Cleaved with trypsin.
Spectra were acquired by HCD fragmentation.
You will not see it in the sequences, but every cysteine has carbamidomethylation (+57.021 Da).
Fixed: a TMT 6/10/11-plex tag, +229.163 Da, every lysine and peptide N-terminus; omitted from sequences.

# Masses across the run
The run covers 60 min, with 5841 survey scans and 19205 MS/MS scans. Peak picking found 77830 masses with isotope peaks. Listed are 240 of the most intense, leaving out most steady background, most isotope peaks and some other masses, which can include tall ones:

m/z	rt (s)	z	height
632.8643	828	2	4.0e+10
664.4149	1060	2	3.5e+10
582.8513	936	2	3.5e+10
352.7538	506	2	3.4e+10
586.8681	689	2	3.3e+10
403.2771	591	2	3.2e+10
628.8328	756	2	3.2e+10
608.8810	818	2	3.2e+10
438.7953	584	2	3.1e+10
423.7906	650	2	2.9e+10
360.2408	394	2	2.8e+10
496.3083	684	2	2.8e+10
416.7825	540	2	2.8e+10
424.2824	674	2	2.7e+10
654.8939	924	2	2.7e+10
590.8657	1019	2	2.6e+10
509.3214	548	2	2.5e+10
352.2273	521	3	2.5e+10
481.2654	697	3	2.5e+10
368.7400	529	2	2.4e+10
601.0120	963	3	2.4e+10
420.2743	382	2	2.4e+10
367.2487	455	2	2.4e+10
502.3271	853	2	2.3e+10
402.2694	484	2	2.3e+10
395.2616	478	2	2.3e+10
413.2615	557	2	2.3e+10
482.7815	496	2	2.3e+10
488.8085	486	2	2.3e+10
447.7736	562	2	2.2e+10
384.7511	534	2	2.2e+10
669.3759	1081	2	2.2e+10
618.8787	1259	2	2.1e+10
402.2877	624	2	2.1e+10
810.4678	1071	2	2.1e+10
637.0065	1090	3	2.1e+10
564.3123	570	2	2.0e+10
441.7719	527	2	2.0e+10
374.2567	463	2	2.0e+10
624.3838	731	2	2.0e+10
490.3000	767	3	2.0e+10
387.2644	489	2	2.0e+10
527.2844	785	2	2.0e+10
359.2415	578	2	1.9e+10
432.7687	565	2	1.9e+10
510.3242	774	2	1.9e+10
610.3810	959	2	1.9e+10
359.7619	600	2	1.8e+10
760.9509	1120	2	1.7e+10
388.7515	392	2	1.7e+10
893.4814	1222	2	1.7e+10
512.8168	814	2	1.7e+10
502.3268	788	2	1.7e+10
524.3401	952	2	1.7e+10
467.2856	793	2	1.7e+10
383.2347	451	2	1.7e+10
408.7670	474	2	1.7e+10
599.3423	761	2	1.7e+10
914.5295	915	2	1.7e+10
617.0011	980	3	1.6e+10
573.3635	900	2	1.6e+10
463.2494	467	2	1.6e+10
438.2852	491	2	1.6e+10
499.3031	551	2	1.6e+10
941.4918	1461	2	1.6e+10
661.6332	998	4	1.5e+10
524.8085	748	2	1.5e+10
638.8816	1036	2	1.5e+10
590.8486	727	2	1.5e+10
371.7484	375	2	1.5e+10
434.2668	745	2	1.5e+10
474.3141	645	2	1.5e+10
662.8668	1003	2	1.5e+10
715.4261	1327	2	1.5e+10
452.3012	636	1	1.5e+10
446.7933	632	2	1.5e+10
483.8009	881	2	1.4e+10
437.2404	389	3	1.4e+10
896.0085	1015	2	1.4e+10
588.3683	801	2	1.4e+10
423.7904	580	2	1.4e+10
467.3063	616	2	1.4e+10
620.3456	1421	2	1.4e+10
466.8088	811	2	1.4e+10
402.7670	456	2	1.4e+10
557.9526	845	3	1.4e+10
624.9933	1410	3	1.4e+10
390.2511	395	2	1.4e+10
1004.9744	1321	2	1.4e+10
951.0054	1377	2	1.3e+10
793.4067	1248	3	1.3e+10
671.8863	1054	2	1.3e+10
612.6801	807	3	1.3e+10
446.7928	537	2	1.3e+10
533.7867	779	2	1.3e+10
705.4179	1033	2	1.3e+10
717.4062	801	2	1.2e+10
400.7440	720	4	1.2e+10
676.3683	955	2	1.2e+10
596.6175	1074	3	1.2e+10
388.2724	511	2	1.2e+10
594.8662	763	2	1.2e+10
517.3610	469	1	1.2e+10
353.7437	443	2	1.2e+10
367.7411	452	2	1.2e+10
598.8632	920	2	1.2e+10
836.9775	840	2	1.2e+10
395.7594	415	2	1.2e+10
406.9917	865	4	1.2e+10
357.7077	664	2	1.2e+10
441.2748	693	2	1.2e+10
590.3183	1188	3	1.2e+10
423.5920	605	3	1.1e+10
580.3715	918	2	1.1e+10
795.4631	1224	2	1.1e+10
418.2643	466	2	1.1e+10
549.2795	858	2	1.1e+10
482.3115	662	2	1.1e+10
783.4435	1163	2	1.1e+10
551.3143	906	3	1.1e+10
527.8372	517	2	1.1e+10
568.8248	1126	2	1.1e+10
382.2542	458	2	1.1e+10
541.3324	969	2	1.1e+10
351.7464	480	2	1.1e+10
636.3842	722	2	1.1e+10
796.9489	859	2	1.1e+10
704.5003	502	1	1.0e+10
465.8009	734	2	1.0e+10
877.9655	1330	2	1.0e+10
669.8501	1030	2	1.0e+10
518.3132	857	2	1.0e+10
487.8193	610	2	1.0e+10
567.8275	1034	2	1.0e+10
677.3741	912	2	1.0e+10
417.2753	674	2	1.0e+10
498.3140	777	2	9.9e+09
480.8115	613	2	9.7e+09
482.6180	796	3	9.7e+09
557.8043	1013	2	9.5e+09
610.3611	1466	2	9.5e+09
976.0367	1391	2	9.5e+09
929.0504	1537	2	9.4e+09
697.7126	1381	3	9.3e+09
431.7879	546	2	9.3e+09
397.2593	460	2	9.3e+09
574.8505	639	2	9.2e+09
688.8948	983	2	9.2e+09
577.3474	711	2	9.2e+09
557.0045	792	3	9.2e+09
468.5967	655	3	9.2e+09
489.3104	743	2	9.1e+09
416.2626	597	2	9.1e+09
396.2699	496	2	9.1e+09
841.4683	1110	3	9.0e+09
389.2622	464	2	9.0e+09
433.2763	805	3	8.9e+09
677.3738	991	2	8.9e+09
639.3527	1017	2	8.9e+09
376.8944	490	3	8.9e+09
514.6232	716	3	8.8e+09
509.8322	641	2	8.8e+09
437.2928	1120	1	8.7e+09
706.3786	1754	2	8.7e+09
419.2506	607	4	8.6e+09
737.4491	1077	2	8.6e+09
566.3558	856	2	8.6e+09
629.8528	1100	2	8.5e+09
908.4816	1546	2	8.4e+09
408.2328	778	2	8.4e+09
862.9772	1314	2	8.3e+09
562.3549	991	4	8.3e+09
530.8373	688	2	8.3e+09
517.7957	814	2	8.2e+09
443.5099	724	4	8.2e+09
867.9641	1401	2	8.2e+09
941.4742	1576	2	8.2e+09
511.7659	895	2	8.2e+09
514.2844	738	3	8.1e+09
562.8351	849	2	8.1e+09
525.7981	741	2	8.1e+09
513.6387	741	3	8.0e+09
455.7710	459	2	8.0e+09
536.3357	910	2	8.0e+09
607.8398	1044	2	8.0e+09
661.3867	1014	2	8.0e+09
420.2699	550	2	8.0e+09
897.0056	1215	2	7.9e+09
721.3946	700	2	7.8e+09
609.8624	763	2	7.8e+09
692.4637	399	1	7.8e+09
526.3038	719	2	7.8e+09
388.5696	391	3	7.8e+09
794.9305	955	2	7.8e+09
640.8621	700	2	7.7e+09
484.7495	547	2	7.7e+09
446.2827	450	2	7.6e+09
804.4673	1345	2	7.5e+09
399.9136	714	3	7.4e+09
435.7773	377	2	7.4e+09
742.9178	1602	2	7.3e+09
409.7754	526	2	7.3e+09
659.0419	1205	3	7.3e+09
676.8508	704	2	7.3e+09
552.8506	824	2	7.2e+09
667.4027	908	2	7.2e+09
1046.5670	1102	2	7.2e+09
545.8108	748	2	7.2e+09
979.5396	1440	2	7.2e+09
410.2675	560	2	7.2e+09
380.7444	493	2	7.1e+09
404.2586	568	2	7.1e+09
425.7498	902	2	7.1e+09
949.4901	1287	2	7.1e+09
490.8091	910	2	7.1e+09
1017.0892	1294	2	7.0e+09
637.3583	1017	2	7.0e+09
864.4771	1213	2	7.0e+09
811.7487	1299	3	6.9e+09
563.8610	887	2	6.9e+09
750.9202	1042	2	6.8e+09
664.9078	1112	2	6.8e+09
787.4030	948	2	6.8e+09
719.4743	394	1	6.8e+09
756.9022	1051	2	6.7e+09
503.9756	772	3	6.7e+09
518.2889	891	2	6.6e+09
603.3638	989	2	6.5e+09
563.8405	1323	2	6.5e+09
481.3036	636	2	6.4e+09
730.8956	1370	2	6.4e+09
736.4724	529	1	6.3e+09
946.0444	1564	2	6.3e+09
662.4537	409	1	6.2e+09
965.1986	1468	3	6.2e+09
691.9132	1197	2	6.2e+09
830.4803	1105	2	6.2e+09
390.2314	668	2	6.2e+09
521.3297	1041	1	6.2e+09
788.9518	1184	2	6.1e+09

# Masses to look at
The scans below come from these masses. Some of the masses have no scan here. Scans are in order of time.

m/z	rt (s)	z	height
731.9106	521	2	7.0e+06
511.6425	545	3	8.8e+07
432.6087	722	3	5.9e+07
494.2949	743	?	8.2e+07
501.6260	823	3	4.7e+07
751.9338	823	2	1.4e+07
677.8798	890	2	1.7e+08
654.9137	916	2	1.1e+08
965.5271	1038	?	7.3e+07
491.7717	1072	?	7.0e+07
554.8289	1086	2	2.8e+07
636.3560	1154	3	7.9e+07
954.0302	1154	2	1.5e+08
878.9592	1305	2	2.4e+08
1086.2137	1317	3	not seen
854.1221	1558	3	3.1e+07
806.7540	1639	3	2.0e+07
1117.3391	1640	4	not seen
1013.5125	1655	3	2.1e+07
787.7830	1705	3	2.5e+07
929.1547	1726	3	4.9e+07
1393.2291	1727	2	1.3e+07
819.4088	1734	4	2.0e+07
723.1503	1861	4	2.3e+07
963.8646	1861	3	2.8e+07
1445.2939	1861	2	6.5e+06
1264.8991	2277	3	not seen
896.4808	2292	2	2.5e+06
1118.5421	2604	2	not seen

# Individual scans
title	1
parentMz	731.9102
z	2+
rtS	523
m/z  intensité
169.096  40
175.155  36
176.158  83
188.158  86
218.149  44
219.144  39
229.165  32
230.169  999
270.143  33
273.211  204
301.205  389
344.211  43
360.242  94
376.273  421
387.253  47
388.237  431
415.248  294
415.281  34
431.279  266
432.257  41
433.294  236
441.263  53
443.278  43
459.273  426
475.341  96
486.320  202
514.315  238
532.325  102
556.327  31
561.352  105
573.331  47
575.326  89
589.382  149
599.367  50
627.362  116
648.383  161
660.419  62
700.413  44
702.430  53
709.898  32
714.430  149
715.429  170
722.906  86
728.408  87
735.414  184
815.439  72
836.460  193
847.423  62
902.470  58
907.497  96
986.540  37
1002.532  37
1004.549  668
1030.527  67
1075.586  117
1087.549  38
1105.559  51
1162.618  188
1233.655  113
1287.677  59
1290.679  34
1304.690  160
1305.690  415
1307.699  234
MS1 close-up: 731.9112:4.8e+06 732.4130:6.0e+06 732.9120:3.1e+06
Assigned peaks:
376.27 y1 +K
433.29 y2 +G
561.35 y3 +Q
648.38 y4 +S
735.41 y5 +S
836.46 y6 +T
907.50 y7 +A
1004.55 y8 +P
1075.59 y9 +A
1162.62 y10 +S
301.21 b1 +A
388.24 b2 +S
459.27 b3 +A
556.33 b4 +P
627.36 b5 +A
728.41 b6 +T
815.44 b7 +S
902.47 b8 +S
1030.53 b9 +Q
1087.55 b10 +G
415.28 y2-H2O
986.54 y8-H2O
441.26 b3-H2O
273.21 a1
360.24 a2
431.28 a3
599.37 a5
700.41 a6
1002.53 a9
722.91 parent-H2O++
169.10 internal-AP
270.14 internal-PAT
230.17 cleaved tag
Ranking: {"ASAPATSSQGK": "99%"}

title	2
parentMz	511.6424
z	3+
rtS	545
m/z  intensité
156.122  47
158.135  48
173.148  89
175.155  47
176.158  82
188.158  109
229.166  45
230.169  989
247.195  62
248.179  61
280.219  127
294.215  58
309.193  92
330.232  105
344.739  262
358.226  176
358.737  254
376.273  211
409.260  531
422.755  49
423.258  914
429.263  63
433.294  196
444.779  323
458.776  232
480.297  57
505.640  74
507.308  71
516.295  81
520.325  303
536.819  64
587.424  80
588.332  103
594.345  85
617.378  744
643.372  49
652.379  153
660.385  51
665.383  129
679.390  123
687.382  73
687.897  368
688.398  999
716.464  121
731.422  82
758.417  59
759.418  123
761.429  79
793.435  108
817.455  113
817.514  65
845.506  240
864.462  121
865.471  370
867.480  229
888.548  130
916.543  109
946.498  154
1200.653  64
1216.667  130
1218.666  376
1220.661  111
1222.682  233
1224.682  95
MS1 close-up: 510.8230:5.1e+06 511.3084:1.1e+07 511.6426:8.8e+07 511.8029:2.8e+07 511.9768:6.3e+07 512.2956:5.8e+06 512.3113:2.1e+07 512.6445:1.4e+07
Assigned peaks:
376.27 y1 +K
433.29 y2 +G
520.33 y3 +S
617.38 y4 +P
309.19 y4++
817.46 y6 +EA
946.50 y7 +E
587.42 b1 +K
294.22 b1++
716.46 b2 +E
358.74 b2++
845.51 b3 +E
423.26 b3++
916.54 b4 +A
458.78 b4++
817.51 a3
888.55 a4
505.64 parent-H2O+++
230.17 cleaved tag
Ranking: {"KEEAPSGK": "99%"}

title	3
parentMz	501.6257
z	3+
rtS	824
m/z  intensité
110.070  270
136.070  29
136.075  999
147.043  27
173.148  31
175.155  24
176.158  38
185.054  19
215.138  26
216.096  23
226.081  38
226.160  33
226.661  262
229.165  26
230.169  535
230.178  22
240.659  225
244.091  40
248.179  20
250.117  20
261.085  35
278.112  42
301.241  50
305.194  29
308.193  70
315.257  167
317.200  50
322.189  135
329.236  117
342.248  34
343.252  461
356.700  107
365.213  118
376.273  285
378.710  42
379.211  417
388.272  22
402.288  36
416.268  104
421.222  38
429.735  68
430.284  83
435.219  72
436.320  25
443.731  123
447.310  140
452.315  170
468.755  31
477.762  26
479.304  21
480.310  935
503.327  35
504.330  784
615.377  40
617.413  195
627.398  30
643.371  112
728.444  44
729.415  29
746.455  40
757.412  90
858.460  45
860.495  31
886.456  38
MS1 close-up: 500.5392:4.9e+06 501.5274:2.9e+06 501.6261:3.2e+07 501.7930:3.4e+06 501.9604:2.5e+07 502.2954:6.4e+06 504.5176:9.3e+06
Assigned peaks:
376.27 y1 +K
447.31 y2 +A
504.33 y3 +G
617.41 y4 +L
746.46 y5 +E
860.50 y6 +N
343.25 b1 +L
480.31 b2 +H
240.66 b2++
643.37 b3 +Y
322.19 b3++
757.41 b4 +N
379.21 b4++
886.46 b5 +E
443.73 b5++
430.28 y2-NH3
728.44 y5-H2O
435.22 b5-NH3++
315.26 a1
452.32 a2
615.38 a3
729.42 a4
858.46 a5
216.10 internal-NE-CO
226.08 internal-NE-H2O
244.09 internal-NE
250.12 internal-YN-CO
278.11 internal-YN
110.07 imm(H)
136.08 imm(Y)
230.17 cleaved tag
Ranking: {"LHYNELGAK": "99%"}

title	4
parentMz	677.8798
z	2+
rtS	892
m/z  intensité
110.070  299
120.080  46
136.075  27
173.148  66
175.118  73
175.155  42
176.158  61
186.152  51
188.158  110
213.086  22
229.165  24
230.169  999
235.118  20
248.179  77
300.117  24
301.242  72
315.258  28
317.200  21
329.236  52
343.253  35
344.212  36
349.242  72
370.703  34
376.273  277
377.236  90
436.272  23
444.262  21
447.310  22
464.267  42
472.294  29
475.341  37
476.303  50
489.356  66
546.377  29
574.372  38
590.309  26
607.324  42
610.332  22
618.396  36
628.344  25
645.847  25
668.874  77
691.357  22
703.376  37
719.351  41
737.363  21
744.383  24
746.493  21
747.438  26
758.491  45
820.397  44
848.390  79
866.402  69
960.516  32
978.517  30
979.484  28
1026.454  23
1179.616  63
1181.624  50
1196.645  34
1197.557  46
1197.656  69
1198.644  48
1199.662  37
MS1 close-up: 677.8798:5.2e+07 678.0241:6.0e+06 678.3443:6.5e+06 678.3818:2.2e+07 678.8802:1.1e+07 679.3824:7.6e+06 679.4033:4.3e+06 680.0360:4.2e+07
Assigned peaks:
376.27 y1 +K
489.36 y2 +L
618.40 y3 +E
747.44 y4 +E
344.21 b1 +N
737.36 b4 +YTE
866.40 b5 +E
979.48 b6 +L
590.31 b3-H2O
719.35 b4-H2O
848.39 b5-H2O
668.87 parent-H2O++
136.08 imm(Y)
230.17 cleaved tag
Ranking: {"NYTEELK": "95%"}

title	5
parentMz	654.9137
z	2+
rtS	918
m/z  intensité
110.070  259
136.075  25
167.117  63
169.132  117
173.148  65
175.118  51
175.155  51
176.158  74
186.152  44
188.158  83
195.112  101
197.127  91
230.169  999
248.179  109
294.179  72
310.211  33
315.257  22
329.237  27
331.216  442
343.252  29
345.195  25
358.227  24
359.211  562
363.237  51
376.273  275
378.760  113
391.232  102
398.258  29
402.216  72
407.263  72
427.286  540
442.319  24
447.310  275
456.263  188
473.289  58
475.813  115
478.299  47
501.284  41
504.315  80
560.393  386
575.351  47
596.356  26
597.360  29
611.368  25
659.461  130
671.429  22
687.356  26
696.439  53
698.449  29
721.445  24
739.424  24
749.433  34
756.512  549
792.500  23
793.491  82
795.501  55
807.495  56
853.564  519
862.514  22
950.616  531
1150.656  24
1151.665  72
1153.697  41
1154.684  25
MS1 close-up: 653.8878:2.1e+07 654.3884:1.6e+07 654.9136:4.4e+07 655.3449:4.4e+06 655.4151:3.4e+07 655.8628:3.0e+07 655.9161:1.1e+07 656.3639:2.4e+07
Assigned peaks:
376.27 y1 +K
447.31 y2 +A
560.39 y3 +L
659.46 y4 +V
756.51 y5 +P
378.76 y5++
853.56 y6 +P
427.29 y6++
950.62 y7 +P
475.81 y7++
359.21 b1 +E
456.26 b2 +P
749.43 b5 +PPV
862.51 b6 +L
331.22 a1
167.12 internal-PP-CO
169.13 internal-PV-CO
195.11 internal-PP
197.13 internal-PV
294.18 internal-PPV
310.21 internal-PVL
391.23 internal-PPPV
407.26 internal-PPVL
478.30 internal-PPVLA
504.32 internal-PPPVL
575.35 internal-PPPVLA
230.17 cleaved tag
Ranking: {"EPPPVLAK": "99%"}

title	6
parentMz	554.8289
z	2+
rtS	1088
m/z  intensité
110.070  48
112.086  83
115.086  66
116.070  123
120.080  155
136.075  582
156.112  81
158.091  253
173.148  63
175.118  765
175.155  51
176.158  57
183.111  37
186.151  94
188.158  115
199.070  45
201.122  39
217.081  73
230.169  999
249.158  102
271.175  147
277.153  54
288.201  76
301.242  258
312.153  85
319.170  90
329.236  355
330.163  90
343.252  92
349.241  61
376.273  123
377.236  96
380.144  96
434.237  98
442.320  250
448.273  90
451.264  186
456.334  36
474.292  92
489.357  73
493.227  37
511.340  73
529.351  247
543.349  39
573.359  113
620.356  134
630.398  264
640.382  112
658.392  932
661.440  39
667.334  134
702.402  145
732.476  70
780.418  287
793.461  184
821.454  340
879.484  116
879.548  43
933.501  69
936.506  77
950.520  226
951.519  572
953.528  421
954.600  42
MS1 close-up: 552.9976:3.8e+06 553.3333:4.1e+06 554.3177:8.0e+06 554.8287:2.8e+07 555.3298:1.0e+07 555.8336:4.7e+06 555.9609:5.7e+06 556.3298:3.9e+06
Assigned peaks:
175.12 y1 +R
288.20 y2 +L
451.26 y3 +Y
667.33 y5 +SE
780.42 y6 +L
329.24 b1 +V
442.32 b2 +L
529.35 b3 +S
658.39 b4 +E
821.45 b5 +Y
158.09 y1-NH3
271.18 y2-NH3
434.24 y3-NH3
511.34 b3-H2O
640.38 b4-H2O
301.24 a1
630.40 a4
793.46 a5
183.11 internal-LS-H2O
199.07 internal-SE-H2O
201.12 internal-LS
217.08 internal-SE
249.16 internal-YL-CO
277.15 internal-YL
312.15 internal-LSE-H2O
330.16 internal-LSE
380.14 internal-SEY
493.23 internal-LSEY
112.09 imm(R-NH3)
136.08 imm(Y)
230.17 cleaved tag
Ranking: {"VLSEYLR": "99%"}

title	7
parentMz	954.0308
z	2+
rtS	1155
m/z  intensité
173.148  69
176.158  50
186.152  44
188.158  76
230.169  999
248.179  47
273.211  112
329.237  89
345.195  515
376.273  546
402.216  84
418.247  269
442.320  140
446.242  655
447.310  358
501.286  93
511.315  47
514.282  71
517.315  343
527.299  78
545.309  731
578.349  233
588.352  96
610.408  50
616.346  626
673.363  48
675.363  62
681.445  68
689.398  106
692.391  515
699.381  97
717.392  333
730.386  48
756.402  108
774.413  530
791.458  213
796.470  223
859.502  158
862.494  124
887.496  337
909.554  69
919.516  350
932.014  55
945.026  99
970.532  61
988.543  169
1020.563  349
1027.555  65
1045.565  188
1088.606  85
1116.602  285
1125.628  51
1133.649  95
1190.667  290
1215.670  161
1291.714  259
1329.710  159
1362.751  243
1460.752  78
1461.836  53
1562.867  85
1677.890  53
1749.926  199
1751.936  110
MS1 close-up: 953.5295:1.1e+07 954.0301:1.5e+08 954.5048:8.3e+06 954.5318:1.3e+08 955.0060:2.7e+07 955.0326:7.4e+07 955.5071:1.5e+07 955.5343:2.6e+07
Assigned peaks:
376.27 y1 +K
447.31 y2 +A
578.35 y3 +M
692.39 y4 +N
791.46 y5 +V
862.49 y6 +A
919.52 y7 +G
1020.56 y8 +T
1133.65 y9 +L
1190.67 y10 +G
1291.71 y11 +T
1362.75 y12 +A
1562.87 y14 +TV
345.20 b1 +D
446.24 b2 +T
545.31 b3 +V
616.35 b4 +A
717.39 b5 +T
774.41 b6 +G
887.50 b7 +L
988.54 b8 +T
1045.57 b9 +G
1116.60 b10 +A
1215.67 b11 +V
1329.71 b12 +N
1460.75 b13 +M
675.36 y4-NH3
673.36 y12-NH3++
527.30 b3-H2O
699.38 b5-H2O
756.40 b6-H2O
970.53 b8-H2O
1027.56 b9-H2O
418.25 a2
517.32 a3
588.35 a4
689.40 a5
859.50 a7
1088.61 a10
945.03 parent-H2O++
230.17 cleaved tag
Ranking: {"DTVATGLTGAVNMAK": "99%"}

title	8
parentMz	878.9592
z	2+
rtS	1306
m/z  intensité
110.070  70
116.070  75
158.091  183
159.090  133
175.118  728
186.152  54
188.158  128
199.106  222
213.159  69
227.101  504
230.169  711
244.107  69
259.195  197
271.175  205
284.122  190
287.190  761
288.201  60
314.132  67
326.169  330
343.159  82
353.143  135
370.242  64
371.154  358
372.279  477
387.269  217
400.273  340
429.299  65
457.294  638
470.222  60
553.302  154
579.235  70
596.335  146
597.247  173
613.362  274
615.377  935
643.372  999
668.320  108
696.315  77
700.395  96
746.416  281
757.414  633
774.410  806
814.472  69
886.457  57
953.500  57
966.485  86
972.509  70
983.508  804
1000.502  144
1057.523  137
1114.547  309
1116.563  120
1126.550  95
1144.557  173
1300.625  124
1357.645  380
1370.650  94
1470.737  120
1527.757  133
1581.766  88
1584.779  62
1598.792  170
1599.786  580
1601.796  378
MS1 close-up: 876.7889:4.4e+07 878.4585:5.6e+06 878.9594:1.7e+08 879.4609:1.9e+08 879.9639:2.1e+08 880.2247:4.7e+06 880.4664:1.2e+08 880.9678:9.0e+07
Assigned peaks:
175.12 y1 +R
288.20 y2 +L
387.27 y3 +V
613.36 y5 +PE
700.40 y6 +S
757.41 y7 +G
886.46 y8 +E
983.51 y9 +P
1114.55 y10 +M
1300.63 y11 +W
1357.65 y12 +G
1470.74 y13 +I
287.19 b1 +G
400.27 b2 +I
457.29 b3 +G
643.37 b4 +W
774.41 b5 +M
1000.50 b7 +PE
1057.52 b8 +G
1144.56 b9 +S
1370.65 b11 +PE
158.09 y1-NH3
271.18 y2-NH3
370.24 y3-NH3
596.34 y5-NH3
966.49 y9-NH3
1126.55 b9-H2O
259.20 a1
372.28 a2
429.30 a3
615.38 a4
746.42 a5
972.51 a7
1116.56 a9
199.11 internal-PE-CO
213.16 internal-VL
227.10 internal-PE
244.11 internal-GW
284.12 internal-PEG
314.13 internal-SPE
326.17 internal-PEV
371.15 internal-PEGS
597.25 internal-PEGSPE
159.09 imm(W)
230.17 cleaved tag
Ranking: {"GIGWMPEGSPEVLR": "99%"}

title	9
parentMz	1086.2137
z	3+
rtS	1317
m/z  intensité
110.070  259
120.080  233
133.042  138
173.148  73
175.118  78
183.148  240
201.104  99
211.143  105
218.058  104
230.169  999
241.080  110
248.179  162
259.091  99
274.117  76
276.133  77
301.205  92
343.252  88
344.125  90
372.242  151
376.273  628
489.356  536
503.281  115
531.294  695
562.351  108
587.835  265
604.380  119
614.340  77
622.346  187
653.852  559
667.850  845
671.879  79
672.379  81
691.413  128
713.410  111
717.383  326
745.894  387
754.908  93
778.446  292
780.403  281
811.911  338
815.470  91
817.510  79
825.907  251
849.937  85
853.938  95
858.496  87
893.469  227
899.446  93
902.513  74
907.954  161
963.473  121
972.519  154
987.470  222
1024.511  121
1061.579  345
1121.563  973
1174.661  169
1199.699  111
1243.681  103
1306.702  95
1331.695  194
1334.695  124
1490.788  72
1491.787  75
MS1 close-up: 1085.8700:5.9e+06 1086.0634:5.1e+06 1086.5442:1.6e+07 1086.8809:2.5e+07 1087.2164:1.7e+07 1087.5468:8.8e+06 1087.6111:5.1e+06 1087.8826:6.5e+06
Assigned peaks:
376.27 y1 +K
489.36 y2 +L
604.38 y3 +D
691.41 y4 +S
778.45 y5 +S
893.47 y6 +D
1024.51 y7 +M
1121.56 y8 +P
1331.70 y10 +PI
817.51 b3 +KTE
1061.58 b5 +ED
531.29 b5++
1174.66 b6 +L
587.84 b6++
1334.70 b7 +C
667.85 b7++
717.38 b8++ +V
1490.79 b9 +G
745.89 b9++
825.91 b10++ +C
899.45 b11++ +F
963.47 b12++ +Q
1306.70 a7
183.15 internal-PI-CO
211.14 internal-PI
218.06 internal-GC
241.08 internal-EE-H2O
259.09 internal-EE
274.12 internal-LC
276.13 internal-FQ
344.13 internal-PMD
120.08 imm(F)
133.04 imm(C(cam))
230.17 cleaved tag
1491.79 b9 isotope
Ranking: {"KTEEDLCVGCFQPIPMDSSDLK": "99%"}

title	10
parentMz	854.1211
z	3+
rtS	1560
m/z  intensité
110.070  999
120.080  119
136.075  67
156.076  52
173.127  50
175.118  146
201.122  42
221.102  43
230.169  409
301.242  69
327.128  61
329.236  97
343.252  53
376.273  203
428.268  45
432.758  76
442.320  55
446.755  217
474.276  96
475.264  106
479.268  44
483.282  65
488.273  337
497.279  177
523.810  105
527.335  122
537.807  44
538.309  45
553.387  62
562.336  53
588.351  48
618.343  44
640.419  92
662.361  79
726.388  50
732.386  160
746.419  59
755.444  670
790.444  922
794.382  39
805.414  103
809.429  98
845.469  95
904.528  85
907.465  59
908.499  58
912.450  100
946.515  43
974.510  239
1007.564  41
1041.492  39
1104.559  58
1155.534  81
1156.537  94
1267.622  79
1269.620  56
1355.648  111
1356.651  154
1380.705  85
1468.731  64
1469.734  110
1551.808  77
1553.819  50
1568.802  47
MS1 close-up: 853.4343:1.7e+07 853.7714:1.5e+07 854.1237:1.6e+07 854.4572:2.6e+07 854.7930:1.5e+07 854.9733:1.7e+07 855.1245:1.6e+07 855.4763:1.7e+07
Assigned peaks:
175.12 y1 +R
726.39 y5
912.45 y7 +GE
1041.49 y8 +E
1155.53 y9 +N
1355.65 y11 +SL
1468.73 y12 +I
428.27 b2 +PT
527.34 b3 +V
640.42 b4 +L
755.44 b5 +D
446.76 b6++ +H
497.28 b7++ +T
488.27 b7-H2O++
537.81 b8-H2O++
173.13 internal-TV-CO
201.12 internal-TV
110.07 imm(H)
120.08 imm(F)
136.08 imm(Y)
230.17 cleaved tag
538.31 b8-H2O++ isotope
1156.54 y9 isotope
1356.65 y11 isotope
1469.73 y12 isotope
Ranking: {"PTVLDHTVISLNEGEQYLFR": "99%"}

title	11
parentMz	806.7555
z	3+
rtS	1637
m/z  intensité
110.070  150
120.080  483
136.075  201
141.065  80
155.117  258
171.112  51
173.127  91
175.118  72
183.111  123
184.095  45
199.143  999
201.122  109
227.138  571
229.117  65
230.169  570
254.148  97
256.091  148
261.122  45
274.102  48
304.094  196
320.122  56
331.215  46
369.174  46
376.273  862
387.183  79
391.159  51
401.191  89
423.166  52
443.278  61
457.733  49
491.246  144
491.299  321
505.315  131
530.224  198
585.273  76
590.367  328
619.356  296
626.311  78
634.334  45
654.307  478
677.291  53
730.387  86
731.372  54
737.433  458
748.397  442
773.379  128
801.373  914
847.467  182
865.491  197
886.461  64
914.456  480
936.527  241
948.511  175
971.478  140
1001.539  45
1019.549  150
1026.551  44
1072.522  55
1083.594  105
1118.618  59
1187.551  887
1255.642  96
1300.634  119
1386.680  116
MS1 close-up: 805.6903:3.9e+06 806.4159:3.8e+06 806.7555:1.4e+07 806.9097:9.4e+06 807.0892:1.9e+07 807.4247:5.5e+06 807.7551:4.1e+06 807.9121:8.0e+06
Assigned peaks: -
Ranking: no confident match

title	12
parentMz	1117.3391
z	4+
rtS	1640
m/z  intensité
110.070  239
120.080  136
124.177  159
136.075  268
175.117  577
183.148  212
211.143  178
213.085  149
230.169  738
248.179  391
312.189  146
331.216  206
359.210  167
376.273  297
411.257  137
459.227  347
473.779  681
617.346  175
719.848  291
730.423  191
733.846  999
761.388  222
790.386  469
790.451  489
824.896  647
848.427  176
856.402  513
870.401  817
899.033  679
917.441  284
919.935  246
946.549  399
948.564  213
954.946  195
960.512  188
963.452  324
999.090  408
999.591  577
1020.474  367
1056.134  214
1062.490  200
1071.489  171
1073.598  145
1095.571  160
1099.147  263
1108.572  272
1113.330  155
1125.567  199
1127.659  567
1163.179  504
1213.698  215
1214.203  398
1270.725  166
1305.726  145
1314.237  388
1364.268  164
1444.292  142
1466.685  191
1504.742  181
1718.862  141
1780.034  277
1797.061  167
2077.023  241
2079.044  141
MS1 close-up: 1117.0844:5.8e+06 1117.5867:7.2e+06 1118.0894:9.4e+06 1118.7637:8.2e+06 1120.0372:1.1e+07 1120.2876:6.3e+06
Assigned peaks:
175.12 y1 +R
790.45 y8
946.55 y9 +R
473.78 y9++
1797.06 y17
899.03 y17++
948.56 y18++ +V
999.09 y19++ +T
1099.15 y21++ +SI
1127.66 y22++ +G
1163.18 y23++ +A
1213.70 y24++ +T
1270.73 y25++ +N
1314.24 y26++ +S
359.21 b1 +E
917.44 b6
459.23 b6++
1466.69 b11
733.85 b11++
790.39 b12++ +L
870.40 b13++ +C
919.94 b14++ +V
963.45 b15++ +S
1020.47 b16++ +N
1780.03 y17-NH3
1305.73 y26-NH3++
954.95 b15-NH3++
1062.49 b17-NH3++
331.22 a1
183.15 internal-PI-CO
211.14 internal-PI
312.19 internal-PIT
411.26 internal-ITVP
136.08 imm(Y)
230.17 cleaved tag
999.59 y19++ isotope
1214.20 y24++ isotope
Ranking: {"EASREDVGTYELCVSNTAGSITVPITVIVLDRPGPPGPIR via the M+1 peak": "90%"}

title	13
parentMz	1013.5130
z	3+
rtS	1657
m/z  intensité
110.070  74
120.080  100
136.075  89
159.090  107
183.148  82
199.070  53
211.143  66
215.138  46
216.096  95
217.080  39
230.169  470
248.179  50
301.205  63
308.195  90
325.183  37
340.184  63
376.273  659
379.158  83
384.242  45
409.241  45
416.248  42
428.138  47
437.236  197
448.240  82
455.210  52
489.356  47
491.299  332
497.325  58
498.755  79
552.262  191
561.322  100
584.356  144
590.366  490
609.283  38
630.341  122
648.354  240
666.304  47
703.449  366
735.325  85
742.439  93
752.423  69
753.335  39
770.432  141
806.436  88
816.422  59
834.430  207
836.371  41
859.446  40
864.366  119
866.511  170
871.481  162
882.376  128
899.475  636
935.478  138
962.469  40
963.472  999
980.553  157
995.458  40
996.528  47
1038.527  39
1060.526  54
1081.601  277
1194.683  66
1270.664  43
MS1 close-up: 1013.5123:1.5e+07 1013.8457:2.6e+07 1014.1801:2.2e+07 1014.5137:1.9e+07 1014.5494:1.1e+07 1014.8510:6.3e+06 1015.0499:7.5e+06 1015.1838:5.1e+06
Assigned peaks:
376.27 y1 +K
491.30 y2 +D
590.37 y3 +V
703.45 y4 +I
866.51 y5 +Y
980.55 y6 +N
1081.60 y7 +T
1194.68 y8 +I
1038.53 y17++
301.21 b1 +A
448.24 b2 +M(ox)
561.32 b3 +L
648.35 b4 +S
834.43 b5 +W
963.47 b6 +E
1060.53 b7 +P
1270.66 b9 +PL
384.24 b2-CH4SO
497.33 b3-CH4SO
584.36 b4-CH4SO
630.34 b4-H2O
770.43 b5-CH4SO
816.42 b5-H2O
899.48 b6-CH4SO
996.53 b7-CH4SO
806.44 a5
935.48 a6
183.15 internal-PL-CO
199.07 internal-SE-H2O
211.14 internal-PL
215.14 internal-IT
216.10 internal-TN
217.08 internal-SE
308.20 internal-PPL
340.18 internal-PLE
379.16 internal-TNY
437.24 internal-EPPL
455.21 internal-PLED
552.26 internal-PPLED
609.28 internal-PPLEDG
136.08 imm(Y)
159.09 imm(W)
230.17 cleaved tag
Ranking: {"AM(ox)LSWEPPLEDGGSEITNYIVDK": "99%"}

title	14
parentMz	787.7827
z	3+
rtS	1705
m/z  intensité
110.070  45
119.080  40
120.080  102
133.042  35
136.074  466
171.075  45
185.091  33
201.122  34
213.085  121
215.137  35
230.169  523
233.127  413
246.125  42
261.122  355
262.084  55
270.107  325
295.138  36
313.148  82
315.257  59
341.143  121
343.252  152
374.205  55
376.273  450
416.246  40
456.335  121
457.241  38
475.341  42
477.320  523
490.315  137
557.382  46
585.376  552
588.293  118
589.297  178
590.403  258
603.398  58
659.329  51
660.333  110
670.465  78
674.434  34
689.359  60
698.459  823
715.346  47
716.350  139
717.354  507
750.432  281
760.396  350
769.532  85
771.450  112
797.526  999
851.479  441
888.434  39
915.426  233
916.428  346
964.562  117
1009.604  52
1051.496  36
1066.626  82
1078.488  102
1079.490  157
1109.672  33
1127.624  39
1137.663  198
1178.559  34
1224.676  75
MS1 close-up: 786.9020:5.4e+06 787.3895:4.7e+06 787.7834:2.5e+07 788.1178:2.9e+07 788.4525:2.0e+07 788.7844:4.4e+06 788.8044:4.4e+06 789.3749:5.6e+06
Assigned peaks:
376.27 y1 +K
477.32 y2 +T
590.40 y3 +I
750.43 y4 +C
851.48 y5 +T
964.56 y6 +I
1127.62 y7 +Y
1224.68 y8 +P
343.25 b1 +I
456.34 b2 +I
585.38 b3 +E
698.46 b4 +L
797.53 b5 +V
1009.60 b7 +PD
1066.63 b8 +G
1137.66 b9 +A
315.26 a1
557.38 a3
670.47 a4
769.53 a5
1109.67 a9
185.09 internal-PD-CO
213.09 internal-PD
215.14 internal-IT
233.13 internal-PY-CO
261.12 internal-PY
262.08 internal-TC
270.11 internal-PDG
341.14 internal-PDGA
374.21 internal-PYI
133.04 imm(C(cam))
136.07 imm(Y)
230.17 cleaved tag
Ranking: {"IIELVPDGAPYITCITK": "99%"}

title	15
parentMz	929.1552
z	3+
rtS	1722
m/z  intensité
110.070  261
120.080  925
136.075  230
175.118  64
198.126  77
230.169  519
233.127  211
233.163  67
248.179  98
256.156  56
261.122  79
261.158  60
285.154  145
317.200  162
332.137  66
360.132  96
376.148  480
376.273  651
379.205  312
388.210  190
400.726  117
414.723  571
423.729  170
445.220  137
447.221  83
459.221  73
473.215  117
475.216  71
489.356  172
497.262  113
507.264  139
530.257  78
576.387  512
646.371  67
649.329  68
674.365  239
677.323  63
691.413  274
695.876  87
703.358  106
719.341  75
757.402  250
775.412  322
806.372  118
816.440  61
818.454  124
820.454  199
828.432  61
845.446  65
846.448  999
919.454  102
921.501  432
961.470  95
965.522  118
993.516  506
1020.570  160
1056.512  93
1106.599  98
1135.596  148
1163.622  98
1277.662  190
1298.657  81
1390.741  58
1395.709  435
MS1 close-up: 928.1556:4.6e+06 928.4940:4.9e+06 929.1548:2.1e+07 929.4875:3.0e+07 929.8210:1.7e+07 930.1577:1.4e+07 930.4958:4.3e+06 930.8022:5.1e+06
Assigned peaks:
376.27 y1 +K
489.36 y2 +I
576.39 y3 +S
691.41 y4 +D
820.45 y5 +E
921.50 y6 +T
1020.57 y7 +V
1135.60 y8 +D
1298.66 y9 +Y
1395.71 y10 +P
317.20 b1 +S
674.37 b4 +PPY
775.41 b5 +T
846.45 b6 +A
993.52 b7 +F
1106.60 b8 +L
1163.62 b9 +G
1277.66 b10 +N
1390.74 b11 +L
757.40 b5-H2O
828.43 b6-H2O
646.37 a4
818.45 a6
965.52 a7
233.13 internal-PY-CO
233.16 internal-FL-CO
261.12 internal-PY
261.16 internal-FL
285.15 internal-LGN
376.15 internal-PYD
459.22 internal-PPYT
475.22 internal-PYDV
530.26 internal-PPYTA
677.32 internal-PPYTAF
120.08 imm(F)
136.08 imm(Y)
230.17 cleaved tag
Ranking: {"SPPYTAFLGNLPYDVTEDSIK": "99%"}

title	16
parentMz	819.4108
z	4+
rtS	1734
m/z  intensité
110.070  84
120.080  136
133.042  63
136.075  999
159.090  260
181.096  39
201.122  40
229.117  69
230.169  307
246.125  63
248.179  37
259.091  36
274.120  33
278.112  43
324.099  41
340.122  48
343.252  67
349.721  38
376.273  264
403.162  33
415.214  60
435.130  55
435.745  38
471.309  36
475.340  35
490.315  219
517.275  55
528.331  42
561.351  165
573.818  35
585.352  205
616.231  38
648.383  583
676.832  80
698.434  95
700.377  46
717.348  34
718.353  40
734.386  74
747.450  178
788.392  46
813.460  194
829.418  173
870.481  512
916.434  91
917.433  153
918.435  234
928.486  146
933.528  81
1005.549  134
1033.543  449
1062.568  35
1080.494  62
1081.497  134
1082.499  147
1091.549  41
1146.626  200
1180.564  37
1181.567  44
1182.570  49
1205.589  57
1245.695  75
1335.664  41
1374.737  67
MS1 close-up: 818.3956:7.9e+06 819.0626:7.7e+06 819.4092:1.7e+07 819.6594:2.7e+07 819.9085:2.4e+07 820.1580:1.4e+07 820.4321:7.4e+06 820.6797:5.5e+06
Assigned peaks:
376.27 y1 +K
490.32 y2 +N
561.35 y3 +A
648.38 y4 +S
747.45 y5 +V
933.53 y6 +W
1062.57 y7 +E
1335.66 y10 +GSE
343.25 b1 +I
471.31 b3 +GA
528.33 b4 +G
585.35 b5 +G
698.43 b6 +I
813.46 b7 +D
870.48 b8 +G
1033.54 b9 +Y
1146.63 b10 +L
1245.70 b11 +V
1374.74 b12 +E
1005.55 a9
201.12 internal-ID-CO
229.12 internal-ID
246.13 internal-CL-CO
259.09 internal-EE
274.12 internal-CL
324.10 internal-YC
403.16 internal-CLE
133.04 imm(C(cam))
136.08 imm(Y)
159.09 imm(W)
230.17 cleaved tag
Ranking: {"IGAGGIDGYLVEYCLEGSEEWVSANK": "99%"}

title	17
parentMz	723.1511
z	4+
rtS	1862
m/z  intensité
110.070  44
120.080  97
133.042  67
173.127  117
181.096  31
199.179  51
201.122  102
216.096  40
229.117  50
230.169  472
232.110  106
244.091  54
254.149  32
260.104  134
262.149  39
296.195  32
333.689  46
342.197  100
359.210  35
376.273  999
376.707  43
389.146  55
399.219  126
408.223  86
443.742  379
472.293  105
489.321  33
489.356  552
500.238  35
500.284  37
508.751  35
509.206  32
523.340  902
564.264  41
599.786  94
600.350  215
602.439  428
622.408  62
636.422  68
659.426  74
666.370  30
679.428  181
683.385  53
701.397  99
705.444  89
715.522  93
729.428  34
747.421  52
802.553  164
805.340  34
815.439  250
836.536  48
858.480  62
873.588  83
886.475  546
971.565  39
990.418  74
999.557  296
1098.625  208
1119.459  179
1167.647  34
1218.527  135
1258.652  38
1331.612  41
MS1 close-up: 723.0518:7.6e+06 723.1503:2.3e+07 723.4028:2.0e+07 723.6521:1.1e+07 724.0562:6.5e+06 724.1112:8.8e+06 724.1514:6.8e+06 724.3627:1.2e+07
Assigned peaks:
376.27 y1 +K
489.36 y2 +I
602.44 y3 +L
715.52 y4 +I
802.55 y5 +S
873.59 y6 +A
359.21 b1 +E
472.29 b2 +L
600.35 b3 +Q
701.40 b4 +T
815.44 b5 +N
886.48 b6 +A
999.56 b7 +L
1098.63 b8 +V
1258.65 b9 +C
683.39 b4-H2O
858.48 a6
971.57 a7
173.13 internal-SI-CO
201.12 internal-SI
216.10 internal-TN
229.12 internal-VE
232.11 internal-VC-CO
244.09 internal-EN
260.10 internal-VC
389.15 internal-CVE
133.04 imm(C(cam))
230.17 cleaved tag
Ranking: {"ELQTNALVCVENSTDLASILIK": "99%"}

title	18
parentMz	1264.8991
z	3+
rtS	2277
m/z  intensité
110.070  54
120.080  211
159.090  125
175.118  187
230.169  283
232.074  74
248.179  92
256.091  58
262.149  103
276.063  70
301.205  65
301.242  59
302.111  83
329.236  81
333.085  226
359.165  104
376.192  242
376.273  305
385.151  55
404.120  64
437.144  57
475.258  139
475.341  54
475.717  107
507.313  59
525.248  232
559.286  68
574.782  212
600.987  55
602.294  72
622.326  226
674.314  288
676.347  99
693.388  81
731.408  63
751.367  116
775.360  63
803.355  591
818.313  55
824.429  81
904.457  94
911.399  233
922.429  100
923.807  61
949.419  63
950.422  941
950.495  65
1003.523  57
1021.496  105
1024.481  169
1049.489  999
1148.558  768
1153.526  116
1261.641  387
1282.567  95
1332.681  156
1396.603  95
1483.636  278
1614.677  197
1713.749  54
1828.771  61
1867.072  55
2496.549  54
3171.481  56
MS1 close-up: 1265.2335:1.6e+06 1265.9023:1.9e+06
Assigned peaks:
175.12 y1 +R
262.15 y2 +S
376.19 y3 +N
475.26 y4 +V
622.33 y5 +F
751.37 y6 +E
911.40 y7 +C
1024.48 y8 +L
1153.53 y9 +E
1282.57 y10 +E
1396.60 y11 +N
1483.64 y12 +S
1614.68 y13 +M
1713.75 y14 +V
1828.77 y15 +D
301.21 b1 +A
559.29 b3 +EE
674.31 b4 +D
803.36 b5 +E
950.42 b6 +F
1049.49 b7 +V
1148.56 b8 +V
1261.64 b9 +L
1332.68 b10 +A
359.17 y3-NH3
775.36 a5
922.43 a6
1021.50 a7
232.07 internal-AC
276.06 internal-CD
302.11 internal-WD
333.09 internal-CDG
404.12 internal-ACDG
437.14 internal-CEF
120.08 imm(F)
159.09 imm(W)
230.17 cleaved tag
Ranking: {"AEEDEFVVLACDGIWDVMSNEELCEFVNSR via the M+1 peak": "99%"}

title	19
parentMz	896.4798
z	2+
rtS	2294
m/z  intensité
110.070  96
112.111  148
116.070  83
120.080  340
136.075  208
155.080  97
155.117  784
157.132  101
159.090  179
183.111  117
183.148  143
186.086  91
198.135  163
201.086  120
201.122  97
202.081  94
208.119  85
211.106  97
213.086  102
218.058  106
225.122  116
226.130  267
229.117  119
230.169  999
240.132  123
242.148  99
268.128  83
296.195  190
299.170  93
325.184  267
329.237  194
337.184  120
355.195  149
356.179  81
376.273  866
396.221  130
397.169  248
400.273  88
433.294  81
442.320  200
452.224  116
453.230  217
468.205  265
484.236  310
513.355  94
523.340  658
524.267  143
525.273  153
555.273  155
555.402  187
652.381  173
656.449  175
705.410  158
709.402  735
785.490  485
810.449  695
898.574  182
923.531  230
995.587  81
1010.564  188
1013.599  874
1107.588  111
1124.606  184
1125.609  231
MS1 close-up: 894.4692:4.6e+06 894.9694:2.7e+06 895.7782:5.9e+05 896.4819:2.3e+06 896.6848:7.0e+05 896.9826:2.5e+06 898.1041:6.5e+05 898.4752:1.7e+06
Assigned peaks: -
Ranking: no confident match

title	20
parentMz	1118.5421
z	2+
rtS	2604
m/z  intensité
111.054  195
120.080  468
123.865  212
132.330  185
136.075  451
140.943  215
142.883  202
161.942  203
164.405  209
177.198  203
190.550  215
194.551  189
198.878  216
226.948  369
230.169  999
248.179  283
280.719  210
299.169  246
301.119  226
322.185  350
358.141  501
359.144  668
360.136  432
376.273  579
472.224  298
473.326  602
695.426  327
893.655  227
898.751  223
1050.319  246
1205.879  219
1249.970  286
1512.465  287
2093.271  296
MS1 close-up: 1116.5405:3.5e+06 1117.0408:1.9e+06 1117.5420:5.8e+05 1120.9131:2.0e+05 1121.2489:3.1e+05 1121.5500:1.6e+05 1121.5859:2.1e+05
Assigned peaks: -
Ranking: no peptide assigned

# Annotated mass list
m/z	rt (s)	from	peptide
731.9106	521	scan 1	ASAPATSSQGK
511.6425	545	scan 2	KEEAPSGK
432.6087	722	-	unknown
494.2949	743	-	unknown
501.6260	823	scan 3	LHYNELGAK
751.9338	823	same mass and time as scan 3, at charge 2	LHYNELGAK
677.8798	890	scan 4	NYTEELK
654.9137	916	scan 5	EPPPVLAK
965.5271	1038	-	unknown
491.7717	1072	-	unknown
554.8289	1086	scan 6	VLSEYLR
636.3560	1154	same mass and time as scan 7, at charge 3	DTVATGLTGAVNMAK
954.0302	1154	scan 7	DTVATGLTGAVNMAK
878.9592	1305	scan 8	GIGWMPEGSPEVLR
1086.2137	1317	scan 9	KTEEDLCVGCFQPIPMDSSDLK
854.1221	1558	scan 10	PTVLDHTVISLNEGEQYLFR
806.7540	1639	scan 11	unknown
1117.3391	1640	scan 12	EASREDVGTYELCVSNTAGSITVPITVIVLDRPGPPGPIR via the M+1 peak
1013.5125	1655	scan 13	AM(ox)LSWEPPLEDGGSEITNYIVDK
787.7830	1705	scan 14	IIELVPDGAPYITCITK
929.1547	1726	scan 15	SPPYTAFLGNLPYDVTEDSIK
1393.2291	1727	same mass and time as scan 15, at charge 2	SPPYTAFLGNLPYDVTEDSIK
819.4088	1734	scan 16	IGAGGIDGYLVEYCLEGSEEWVSANK
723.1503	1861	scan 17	ELQTNALVCVENSTDLASILIK
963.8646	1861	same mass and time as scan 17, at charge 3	ELQTNALVCVENSTDLASILIK
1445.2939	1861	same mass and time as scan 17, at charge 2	ELQTNALVCVENSTDLASILIK
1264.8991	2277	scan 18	AEEDEFVVLACDGIWDVMSNEELCEFVNSR via the M+1 peak
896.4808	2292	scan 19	unknown
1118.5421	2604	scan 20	unknown